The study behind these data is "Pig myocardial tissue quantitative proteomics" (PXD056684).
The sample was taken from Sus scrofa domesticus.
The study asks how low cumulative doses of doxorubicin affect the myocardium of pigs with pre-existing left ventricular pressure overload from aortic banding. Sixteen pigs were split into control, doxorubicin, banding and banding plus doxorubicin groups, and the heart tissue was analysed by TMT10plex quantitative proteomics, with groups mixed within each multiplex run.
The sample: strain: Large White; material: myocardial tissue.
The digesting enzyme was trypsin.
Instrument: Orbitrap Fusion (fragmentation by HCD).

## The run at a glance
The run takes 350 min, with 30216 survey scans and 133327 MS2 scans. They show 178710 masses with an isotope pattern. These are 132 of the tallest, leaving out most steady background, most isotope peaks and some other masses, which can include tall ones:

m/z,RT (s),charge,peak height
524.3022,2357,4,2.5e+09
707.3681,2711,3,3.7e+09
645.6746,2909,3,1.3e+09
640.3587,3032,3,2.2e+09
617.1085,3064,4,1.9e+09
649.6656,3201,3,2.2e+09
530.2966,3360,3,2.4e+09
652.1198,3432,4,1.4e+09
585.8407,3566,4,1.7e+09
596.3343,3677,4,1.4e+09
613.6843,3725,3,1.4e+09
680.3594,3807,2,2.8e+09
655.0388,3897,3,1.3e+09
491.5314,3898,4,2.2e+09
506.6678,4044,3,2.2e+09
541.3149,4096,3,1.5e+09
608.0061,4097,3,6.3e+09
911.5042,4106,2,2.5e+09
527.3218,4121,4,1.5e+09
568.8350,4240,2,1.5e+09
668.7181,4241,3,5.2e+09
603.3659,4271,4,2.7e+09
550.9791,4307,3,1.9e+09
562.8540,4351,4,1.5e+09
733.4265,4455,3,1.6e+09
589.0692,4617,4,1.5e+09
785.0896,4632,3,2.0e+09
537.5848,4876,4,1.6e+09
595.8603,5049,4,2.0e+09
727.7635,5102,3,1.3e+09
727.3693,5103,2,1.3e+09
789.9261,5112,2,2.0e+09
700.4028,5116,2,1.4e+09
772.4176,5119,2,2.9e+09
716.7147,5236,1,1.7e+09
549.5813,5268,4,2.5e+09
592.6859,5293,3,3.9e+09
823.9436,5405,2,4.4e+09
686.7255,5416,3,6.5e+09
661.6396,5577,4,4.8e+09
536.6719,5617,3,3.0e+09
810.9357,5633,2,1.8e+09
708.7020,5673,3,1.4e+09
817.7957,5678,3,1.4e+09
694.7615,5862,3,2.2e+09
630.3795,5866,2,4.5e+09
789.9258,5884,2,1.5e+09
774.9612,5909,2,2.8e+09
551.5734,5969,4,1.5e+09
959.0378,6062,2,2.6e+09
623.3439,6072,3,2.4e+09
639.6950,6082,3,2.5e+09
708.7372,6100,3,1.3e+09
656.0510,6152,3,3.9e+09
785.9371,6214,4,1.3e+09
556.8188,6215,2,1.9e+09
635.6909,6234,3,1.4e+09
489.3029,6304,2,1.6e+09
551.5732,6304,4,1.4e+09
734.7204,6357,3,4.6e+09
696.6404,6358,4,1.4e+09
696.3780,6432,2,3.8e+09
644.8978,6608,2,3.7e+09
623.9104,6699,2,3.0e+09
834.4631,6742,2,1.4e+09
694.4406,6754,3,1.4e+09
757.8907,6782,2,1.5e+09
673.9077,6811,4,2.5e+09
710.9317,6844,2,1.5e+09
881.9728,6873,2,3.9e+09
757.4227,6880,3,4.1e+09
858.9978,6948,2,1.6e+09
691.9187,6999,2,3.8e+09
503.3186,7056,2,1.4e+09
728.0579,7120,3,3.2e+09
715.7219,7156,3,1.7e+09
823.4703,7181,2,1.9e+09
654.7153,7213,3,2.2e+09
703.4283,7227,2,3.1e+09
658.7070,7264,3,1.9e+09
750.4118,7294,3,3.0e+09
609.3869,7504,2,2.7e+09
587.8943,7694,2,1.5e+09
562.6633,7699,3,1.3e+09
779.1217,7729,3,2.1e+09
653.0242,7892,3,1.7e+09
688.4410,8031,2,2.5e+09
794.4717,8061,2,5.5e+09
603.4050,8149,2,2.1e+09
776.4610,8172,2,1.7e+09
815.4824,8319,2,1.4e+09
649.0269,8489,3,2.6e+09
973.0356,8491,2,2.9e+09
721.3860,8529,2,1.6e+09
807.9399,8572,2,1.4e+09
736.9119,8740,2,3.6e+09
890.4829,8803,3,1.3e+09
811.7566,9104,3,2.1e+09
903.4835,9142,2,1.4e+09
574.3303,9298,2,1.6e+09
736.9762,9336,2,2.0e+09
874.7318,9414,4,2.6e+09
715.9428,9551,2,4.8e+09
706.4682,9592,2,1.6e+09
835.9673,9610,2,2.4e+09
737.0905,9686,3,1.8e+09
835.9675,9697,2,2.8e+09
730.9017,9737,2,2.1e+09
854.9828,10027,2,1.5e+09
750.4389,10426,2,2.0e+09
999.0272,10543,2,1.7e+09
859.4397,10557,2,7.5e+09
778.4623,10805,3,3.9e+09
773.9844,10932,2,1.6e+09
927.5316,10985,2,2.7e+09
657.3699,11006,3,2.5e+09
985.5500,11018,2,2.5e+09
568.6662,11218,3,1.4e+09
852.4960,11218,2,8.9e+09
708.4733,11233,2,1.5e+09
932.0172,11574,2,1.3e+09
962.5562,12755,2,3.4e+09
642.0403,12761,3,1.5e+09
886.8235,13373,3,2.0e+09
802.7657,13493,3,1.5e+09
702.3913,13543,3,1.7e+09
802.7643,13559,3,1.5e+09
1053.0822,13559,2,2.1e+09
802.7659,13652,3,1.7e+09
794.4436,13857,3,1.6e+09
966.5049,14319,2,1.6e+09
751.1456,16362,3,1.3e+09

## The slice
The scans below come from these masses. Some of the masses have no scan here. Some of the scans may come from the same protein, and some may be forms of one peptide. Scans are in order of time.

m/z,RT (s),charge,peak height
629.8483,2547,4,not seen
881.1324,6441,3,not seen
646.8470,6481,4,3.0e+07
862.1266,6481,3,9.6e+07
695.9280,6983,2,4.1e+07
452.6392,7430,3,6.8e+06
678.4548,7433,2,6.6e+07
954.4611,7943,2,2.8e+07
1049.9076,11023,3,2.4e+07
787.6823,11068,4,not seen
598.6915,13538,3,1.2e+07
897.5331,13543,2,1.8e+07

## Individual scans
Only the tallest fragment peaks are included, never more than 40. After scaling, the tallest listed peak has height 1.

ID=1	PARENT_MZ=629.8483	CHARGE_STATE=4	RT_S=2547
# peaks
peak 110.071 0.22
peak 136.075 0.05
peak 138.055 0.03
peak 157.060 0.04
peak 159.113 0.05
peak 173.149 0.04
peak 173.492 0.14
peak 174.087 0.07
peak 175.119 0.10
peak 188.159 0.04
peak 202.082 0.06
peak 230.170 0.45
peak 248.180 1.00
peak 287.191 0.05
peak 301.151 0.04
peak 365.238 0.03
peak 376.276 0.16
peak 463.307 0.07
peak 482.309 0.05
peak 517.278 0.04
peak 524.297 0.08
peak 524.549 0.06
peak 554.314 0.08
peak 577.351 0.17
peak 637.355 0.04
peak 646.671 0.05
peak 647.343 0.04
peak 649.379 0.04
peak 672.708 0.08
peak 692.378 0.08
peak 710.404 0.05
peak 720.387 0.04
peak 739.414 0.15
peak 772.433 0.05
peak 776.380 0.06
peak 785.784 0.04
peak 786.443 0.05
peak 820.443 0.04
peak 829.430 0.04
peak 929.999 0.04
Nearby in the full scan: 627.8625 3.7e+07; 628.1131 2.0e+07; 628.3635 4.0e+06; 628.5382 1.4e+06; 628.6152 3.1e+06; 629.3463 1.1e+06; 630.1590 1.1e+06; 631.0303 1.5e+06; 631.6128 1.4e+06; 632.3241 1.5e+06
Possible peptides: {"(+229.16)-NSVSLSWTK(+229.16)PEHDGGSK(+229.16)": "probable, 90%"}
Protein: Titin (A0A8D1CN76)
Fragment annotation: 110.071 Imm-H; 230.170 whole tag; 376.276 y1; 463.307 y2; 577.351 y4; 647.343 b13+++; 692.378 y5; 829.430 y6

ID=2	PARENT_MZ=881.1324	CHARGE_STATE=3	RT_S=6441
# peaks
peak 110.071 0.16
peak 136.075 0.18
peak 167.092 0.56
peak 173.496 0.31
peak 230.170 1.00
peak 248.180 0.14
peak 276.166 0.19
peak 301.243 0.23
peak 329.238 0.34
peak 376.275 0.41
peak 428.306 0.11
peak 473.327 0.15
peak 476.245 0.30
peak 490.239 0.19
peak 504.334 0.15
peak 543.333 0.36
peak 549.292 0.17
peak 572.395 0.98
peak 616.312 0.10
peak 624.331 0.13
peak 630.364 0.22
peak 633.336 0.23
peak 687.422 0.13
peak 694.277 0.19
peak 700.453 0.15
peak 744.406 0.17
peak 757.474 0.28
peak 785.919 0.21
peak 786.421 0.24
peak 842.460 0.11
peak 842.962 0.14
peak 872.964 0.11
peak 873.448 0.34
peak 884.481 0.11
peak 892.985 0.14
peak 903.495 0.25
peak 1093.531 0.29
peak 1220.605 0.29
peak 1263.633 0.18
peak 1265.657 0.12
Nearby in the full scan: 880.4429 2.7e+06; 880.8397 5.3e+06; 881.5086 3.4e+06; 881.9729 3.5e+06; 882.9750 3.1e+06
Possible peptides: {"(+229.16)-VTAENEYGIGLPAH(+57.02)TDDPVK(+229.16)": "probable, 90%"}
Protein: Titin (A0A8D1CN76)
Fragment annotation: 110.071 Imm-H; 136.075 Imm-Y; 230.170 whole tag; 301.243 a1; 329.238 b1; 376.275 y1; 473.327 a3; 549.292 y7++; 572.395 y3; 624.331 y9-H2O++; 630.364 b4; 633.336 y9++; 687.422 y4; 694.277 int(PAH(+57.02)TDD); 744.406 b5; 873.448 b6; 903.495 y6; 1093.531 b8; 1263.633 b10; 1265.657 y9

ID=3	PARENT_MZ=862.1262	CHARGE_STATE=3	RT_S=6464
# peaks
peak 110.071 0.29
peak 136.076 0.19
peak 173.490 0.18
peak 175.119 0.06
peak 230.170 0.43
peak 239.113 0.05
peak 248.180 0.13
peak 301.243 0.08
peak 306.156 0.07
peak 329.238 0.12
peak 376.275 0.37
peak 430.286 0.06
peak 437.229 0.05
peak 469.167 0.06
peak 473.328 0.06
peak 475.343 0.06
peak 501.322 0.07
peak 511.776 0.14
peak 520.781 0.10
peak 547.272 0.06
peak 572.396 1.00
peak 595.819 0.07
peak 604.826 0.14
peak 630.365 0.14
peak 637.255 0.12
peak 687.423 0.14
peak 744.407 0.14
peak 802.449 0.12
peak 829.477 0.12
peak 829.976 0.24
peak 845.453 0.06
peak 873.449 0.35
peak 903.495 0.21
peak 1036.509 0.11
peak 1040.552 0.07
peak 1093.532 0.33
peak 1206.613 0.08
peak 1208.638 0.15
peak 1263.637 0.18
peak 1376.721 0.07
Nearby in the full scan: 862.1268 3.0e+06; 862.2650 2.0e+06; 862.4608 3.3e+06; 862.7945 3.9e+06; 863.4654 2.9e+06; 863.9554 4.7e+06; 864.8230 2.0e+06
Compared with scan 2, this peptide measures about 57.02 Da lighter. Recurring here: that scan's b5, b6, b8, b10, y1, y3, y4 and y6. Moved by the same mass, divided by the ion's charge: that scan's y7++ to 520.781, y9 to 1208.638, y9++ to 604.826.
Possible peptides: {"(+229.16)-VTAENEYGIGLPAHTDDPVK(+229.16)": "confident, 99%"}
Protein: Titin (A0A8D1CN76)
Fragment annotation: 110.071 Imm-H; 136.076 Imm-Y; 230.170 whole tag; 239.113 int(HT); 301.243 a1; 306.156 int(PAH); 329.238 b1; 376.275 y1; 430.286 b2; 469.167 int(HTDD); 473.328 a3; 475.343 y2; 501.322 b3; 511.776 y7-H2O++; 520.781 y7++; 572.396 y3; 595.819 y9-H2O++; 604.826 y9++; 630.365 b4; 637.255 int(PAHTDD); 687.423 y4; 744.407 b5; 802.449 y5; 845.453 a6; 873.449 b6; 903.495 y6; 1036.509 b7; 1040.552 y7; 1093.532 b8; 1206.613 b9; 1208.638 y9; 1263.637 b10; 1376.721 b11

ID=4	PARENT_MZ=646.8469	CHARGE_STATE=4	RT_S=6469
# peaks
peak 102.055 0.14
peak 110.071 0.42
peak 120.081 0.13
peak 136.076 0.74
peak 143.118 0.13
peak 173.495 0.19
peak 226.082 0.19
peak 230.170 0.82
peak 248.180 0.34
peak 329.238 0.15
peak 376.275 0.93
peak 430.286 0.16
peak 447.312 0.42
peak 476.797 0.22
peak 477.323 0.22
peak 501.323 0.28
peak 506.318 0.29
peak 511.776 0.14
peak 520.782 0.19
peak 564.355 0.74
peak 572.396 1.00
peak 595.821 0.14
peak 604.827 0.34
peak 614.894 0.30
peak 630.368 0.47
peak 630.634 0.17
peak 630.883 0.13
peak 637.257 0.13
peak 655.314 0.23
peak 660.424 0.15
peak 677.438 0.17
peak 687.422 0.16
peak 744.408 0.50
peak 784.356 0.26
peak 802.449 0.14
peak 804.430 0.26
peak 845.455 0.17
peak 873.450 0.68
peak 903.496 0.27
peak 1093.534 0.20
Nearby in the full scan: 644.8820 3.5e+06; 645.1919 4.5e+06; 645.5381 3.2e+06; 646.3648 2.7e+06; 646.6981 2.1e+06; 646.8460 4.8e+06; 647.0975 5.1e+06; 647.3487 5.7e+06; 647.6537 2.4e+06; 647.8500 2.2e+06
Same neutral mass as scan 3, in a different charge state and at about the same time. Shared peaks include scan 3's b8, y1, y3, y4, y5, y6, y7++ and y9++.
Possible peptides: {"(+229.16)-VTAENEYGIGLPAHTDDPVK(+229.16)": "confident, 99%"}
Protein: Titin (A0A8D1CN76)
Fragment annotation: 102.055 Imm-E; 110.071 Imm-H; 136.076 Imm-Y; 230.170 whole tag; 329.238 b1; 376.275 y1; 430.286 b2; 501.323 b3; 511.776 y7-H2O++; 520.782 y7++; 572.396 y3; 595.821 y9-H2O++; 604.827 y9++; 630.368 b4; 637.257 int(PAHTDD); 687.422 y4; 744.408 b5; 802.449 y5; 845.455 a6; 873.450 b6; 903.496 y6; 1093.534 b8

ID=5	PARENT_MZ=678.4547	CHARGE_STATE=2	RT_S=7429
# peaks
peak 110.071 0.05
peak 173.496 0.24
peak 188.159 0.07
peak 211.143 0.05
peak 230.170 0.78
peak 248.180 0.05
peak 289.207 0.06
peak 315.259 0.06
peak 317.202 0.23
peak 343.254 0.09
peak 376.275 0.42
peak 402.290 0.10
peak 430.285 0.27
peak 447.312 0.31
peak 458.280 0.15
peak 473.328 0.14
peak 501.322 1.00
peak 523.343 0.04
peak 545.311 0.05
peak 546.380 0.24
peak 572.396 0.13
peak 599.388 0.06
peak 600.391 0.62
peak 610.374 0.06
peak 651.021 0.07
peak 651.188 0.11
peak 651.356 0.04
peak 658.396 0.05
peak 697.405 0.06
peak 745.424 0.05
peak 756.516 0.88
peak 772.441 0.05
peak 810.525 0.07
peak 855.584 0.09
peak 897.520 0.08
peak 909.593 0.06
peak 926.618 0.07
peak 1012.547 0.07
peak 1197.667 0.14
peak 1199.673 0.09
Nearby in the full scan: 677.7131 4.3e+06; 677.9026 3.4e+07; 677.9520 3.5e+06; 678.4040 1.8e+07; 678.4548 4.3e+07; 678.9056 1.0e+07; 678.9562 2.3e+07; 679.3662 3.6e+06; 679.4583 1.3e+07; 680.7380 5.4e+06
Possible peptides: {"(+229.16)-SLAVPIVAK(+229.16)": "confident, 99%"}
Protein: Titin (A0A8D1CN76)
Fragment annotation: 211.143 int(PI); 230.170 whole tag; 289.207 a1; 317.202 b1; 376.275 y1; 402.290 a2; 430.285 b2; 447.312 y2; 473.328 a3; 501.322 b3; 546.380 y3; 572.396 a4; 600.391 b4; 756.516 y5; 810.525 b6; 855.584 y6; 909.593 b7; 926.618 y7
Likely co-fragmented peptide: (+229.16)-IDSLSSFK(+229.16)/2 at m/z 677.90, with 458.280 b2; 523.343 y2; 545.311 b3; 610.374 y3; 658.396 b4; 697.405 y4; 745.424 b5; 897.520 y6; 1012.547 y7

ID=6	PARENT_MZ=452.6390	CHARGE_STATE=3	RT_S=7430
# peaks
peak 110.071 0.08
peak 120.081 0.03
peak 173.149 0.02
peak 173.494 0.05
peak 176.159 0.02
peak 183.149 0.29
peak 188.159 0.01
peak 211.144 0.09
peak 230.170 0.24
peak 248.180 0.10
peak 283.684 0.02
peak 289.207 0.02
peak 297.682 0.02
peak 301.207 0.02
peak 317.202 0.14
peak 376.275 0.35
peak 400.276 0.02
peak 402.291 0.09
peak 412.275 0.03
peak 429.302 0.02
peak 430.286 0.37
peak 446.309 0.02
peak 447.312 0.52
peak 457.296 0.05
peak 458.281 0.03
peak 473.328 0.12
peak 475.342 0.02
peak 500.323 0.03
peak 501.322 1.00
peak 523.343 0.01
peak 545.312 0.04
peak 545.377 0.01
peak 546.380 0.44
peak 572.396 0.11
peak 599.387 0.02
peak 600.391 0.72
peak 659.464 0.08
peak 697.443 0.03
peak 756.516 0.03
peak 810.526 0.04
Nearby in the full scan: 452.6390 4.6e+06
Same neutral mass as scan 5, in a different charge state and at about the same time. Recurring here: scan 5's b2, b3, b4, b6, y1, y2, y3 and y5.
Possible peptides: {"(+229.16)-SLAVPIVAK(+229.16)": "confident, 99%"}
Protein: Titin (A0A8D1CN76)
Fragment annotation: 183.149 int(PI-CO); 211.144 int(PI); 230.170 whole tag; 289.207 a1; 317.202 b1; 376.275 y1; 402.291 a2; 412.275 b2-H2O; 429.302 y2-H2O; 430.286 b2; 447.312 y2; 473.328 a3; 501.322 b3; 546.380 y3; 572.396 a4; 600.391 b4; 659.464 y4; 697.443 b5; 756.516 y5; 810.526 b6

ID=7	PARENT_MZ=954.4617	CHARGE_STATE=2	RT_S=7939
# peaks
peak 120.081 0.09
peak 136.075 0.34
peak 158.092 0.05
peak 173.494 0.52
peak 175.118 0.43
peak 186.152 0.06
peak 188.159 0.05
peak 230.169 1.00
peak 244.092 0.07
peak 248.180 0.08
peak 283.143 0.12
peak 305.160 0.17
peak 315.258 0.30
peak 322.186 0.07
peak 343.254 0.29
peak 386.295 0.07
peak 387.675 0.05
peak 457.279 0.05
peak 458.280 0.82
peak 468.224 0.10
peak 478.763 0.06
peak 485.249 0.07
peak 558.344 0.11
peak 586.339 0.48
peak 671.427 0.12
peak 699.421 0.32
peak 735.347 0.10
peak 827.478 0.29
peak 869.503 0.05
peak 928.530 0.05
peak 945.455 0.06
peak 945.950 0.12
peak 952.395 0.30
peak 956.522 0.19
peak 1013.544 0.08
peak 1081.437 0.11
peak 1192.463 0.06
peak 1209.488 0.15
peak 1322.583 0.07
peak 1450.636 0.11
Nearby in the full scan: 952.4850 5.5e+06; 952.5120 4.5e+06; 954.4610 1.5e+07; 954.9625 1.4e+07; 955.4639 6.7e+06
Possible peptides: {"(+229.16)-IDQLQEGC(+57.02)SYYFR": "confident, 99%"}
Protein: Titin (A0A8D1CN76)
Fragment annotation: 120.081 Imm-F; 136.075 Imm-Y; 158.092 y1-NH3; 175.118 y1; 230.169 whole tag; 244.092 int(DQ); 305.160 y2-NH3; 315.258 a1; 322.186 y2; 343.254 b1; 458.280 b2; 468.224 y3-NH3; 485.249 y3; 558.344 a3; 586.339 b3; 671.427 a4; 699.421 b4; 735.347 y5; 827.478 b5; 928.530 a6; 945.455 parent-H2O++; 945.950 parent-NH3++; 952.395 y7; 956.522 b6; 1013.544 b7; 1081.437 y8; 1192.463 y9-NH3; 1209.488 y9; 1322.583 y10; 1450.636 y11

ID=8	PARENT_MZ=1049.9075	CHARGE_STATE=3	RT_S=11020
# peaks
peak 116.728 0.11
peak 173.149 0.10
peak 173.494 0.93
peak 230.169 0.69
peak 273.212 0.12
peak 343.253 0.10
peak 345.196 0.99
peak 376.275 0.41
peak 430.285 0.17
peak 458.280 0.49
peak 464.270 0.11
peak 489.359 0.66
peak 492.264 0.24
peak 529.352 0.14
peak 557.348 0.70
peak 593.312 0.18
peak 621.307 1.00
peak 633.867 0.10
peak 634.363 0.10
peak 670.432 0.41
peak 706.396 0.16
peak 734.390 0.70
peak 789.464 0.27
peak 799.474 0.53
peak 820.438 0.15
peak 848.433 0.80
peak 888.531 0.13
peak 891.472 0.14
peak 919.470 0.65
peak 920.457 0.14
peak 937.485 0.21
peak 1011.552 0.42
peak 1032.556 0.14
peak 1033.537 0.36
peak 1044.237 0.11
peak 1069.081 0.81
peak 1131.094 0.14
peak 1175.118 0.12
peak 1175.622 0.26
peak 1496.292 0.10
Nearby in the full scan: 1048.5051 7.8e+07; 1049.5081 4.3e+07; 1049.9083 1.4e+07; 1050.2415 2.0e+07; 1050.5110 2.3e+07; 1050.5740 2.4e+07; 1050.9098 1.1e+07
Possible peptides: {"(+229.16)-DLVIEPDVRPGFNTYSVQVGQDLK(+229.16)": "probable, 90%"}
Protein: Titin (A0A8D1CN76)
Fragment annotation: 230.169 whole tag; 345.196 b1; 376.275 y1; 430.285 a2; 458.280 b2; 489.359 y2; 529.352 a3; 557.348 b3; 633.867 b9++; 634.363 b9++ isotope; 670.432 b4; 789.464 y5; 799.474 b5; 888.531 y6; 1011.552 b7; 1044.237 parent-NH3+++; 1069.081 y17++; 1175.118 y19++; 1175.622 y19++ isotope

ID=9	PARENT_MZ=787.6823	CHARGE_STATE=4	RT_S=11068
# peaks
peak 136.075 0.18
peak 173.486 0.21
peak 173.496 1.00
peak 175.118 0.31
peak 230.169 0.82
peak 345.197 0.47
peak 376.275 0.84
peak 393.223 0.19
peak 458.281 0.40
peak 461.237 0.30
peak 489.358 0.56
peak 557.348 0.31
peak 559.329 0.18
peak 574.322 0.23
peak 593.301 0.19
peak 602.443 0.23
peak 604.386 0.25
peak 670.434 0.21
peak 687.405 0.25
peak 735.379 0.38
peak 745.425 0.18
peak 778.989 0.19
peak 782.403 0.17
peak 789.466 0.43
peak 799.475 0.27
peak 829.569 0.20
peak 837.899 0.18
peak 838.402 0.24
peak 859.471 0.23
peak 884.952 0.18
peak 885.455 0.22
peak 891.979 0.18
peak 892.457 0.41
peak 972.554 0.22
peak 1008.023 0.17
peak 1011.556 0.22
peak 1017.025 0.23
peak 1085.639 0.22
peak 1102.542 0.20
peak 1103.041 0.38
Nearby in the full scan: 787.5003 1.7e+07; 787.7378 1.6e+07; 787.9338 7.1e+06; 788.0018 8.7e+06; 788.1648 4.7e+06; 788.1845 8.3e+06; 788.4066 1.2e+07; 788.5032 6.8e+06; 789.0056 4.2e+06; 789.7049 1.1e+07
Same neutral mass as scan 8, in a different charge state. The peaks in common include scan 8's b2, b3, b4, b5, b7, y1, y2 and y5.
Possible peptides: {"(+229.16)-DLVIEPDVRPGFNTYSVQVGQDLK(+229.16)": "confident, 99%"}
Protein: Titin (A0A8D1CN76)
Fragment annotation: 136.075 Imm-Y; 230.169 whole tag; 345.197 b1; 376.275 y1; 458.281 b2; 489.358 y2; 557.348 b3; 604.386 y3; 670.434 b4; 789.466 y5; 799.475 b5; 891.979 b14++; 1008.023 b16-H2O++; 1011.556 b7; 1017.025 b16++

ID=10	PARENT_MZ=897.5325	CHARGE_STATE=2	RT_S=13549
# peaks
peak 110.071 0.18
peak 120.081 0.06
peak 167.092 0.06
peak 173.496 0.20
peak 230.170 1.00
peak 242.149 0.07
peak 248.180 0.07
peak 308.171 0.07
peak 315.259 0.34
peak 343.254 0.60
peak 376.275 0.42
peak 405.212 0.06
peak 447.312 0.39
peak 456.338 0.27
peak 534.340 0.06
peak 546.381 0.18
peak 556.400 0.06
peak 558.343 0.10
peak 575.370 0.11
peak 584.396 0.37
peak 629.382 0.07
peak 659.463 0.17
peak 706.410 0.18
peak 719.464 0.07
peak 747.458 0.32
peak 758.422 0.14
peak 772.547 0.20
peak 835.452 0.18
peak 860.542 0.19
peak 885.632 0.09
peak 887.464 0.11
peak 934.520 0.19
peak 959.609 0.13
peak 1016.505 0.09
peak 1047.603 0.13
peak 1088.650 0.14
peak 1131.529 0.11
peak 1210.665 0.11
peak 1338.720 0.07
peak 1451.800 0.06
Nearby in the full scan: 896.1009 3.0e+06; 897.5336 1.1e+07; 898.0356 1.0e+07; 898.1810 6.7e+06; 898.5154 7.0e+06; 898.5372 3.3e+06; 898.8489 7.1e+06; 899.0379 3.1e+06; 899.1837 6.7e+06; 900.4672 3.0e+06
Possible peptides: {"(+229.16)-IIQYIVEMQAK(+229.16)": "confident, 99%"}
Protein: Titin (A0A8D1CN76)
Fragment annotation: 230.170 whole tag; 242.149 int(IQ); 315.259 a1; 343.254 b1; 376.275 y1; 405.212 int(IQY); 447.312 y2; 456.338 b2; 556.400 a3; 558.343 y3-NH3; 575.370 y3; 584.396 b3; 706.410 y4; 719.464 a4; 747.458 b4; 835.452 y5; 860.542 b5; 934.520 y6; 959.609 b6; 1047.603 y7; 1088.650 b7; 1210.665 y8; 1338.720 y9; 1451.800 y10
Likely co-fragmented peptide: (+229.16)-ISQAEEEDQQLLGHLLLVAK(+229.16)/3 at m/z 898.18, with 546.381 y3; 629.382 b4; 659.463 y4; 758.422 b5; 772.547 y5; 885.632 y6; 887.464 b6; 1016.505 b7; 1131.529 b8

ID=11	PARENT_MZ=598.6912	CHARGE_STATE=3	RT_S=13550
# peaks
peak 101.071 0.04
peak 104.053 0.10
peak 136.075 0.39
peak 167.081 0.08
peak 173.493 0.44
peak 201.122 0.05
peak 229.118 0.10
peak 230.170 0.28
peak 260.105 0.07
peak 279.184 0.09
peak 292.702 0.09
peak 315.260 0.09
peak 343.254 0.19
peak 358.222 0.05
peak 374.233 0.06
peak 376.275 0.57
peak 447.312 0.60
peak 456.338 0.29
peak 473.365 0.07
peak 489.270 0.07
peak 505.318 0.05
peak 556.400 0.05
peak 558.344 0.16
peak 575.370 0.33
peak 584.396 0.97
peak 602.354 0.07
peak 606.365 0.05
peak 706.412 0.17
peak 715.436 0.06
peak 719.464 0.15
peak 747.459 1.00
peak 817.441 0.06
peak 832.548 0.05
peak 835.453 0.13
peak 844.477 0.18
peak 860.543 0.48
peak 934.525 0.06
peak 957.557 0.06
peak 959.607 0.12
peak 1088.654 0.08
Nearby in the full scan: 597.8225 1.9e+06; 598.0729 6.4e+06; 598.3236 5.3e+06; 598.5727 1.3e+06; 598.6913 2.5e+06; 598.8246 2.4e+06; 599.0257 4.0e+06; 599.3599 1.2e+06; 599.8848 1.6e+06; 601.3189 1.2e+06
Same neutral mass as scan 10, in a different charge state and at about the same time. Recurring here: scan 10's b6, b7, y1, y2, y3, y4, y5 and y6.
Possible peptides: {"(+229.16)-IIQYIVEMQAK(+229.16)": "confident, 99%"}
Protein: Titin (A0A8D1CN76)
Fragment annotation: 101.071 Imm-Q; 104.053 Imm-M; 136.075 Imm-Y; 201.122 int(VE-CO); 229.118 int(VE); 230.170 whole tag; 260.105 int(MQ); 315.260 a1; 343.254 b1; 376.275 y1; 447.312 y2; 456.338 b2; 556.400 a3; 558.344 y3-NH3; 575.370 y3; 584.396 b3; 706.412 y4; 719.464 a4; 747.459 b4; 817.441 y5-H2O; 832.548 a5; 835.453 y5; 860.543 b5; 934.525 y6; 959.607 b6; 1088.654 b7

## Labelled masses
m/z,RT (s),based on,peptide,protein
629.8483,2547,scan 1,(+229.16)-NSVSLSWTK(+229.16)PEHDGGSK(+229.16),Titin (A0A8D1CN76)
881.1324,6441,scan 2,(+229.16)-VTAENEYGIGLPAH(+57.02)TDDPVK(+229.16),Titin (A0A8D1CN76)
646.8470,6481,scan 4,(+229.16)-VTAENEYGIGLPAHTDDPVK(+229.16),Titin (A0A8D1CN76)
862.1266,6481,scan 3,(+229.16)-VTAENEYGIGLPAHTDDPVK(+229.16),Titin (A0A8D1CN76)
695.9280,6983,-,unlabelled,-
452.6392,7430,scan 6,(+229.16)-SLAVPIVAK(+229.16),Titin (A0A8D1CN76)
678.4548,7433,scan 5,(+229.16)-SLAVPIVAK(+229.16),Titin (A0A8D1CN76)
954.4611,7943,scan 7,(+229.16)-IDQLQEGC(+57.02)SYYFR,Titin (A0A8D1CN76)
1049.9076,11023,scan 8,(+229.16)-DLVIEPDVRPGFNTYSVQVGQDLK(+229.16),Titin (A0A8D1CN76)
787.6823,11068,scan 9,(+229.16)-DLVIEPDVRPGFNTYSVQVGQDLK(+229.16),Titin (A0A8D1CN76)
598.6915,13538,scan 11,(+229.16)-IIQYIVEMQAK(+229.16),Titin (A0A8D1CN76)
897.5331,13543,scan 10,(+229.16)-IIQYIVEMQAK(+229.16),Titin (A0A8D1CN76)

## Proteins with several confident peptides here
- Scans 1, 2, 3, 4, 5, 6, 7, 8, 9, 10 and 11: 6 peptides of Titin (A0A8D1CN76). These scans cover residues 16691-16723, 16742-16769 and 16813-16845 of its 27023 residues.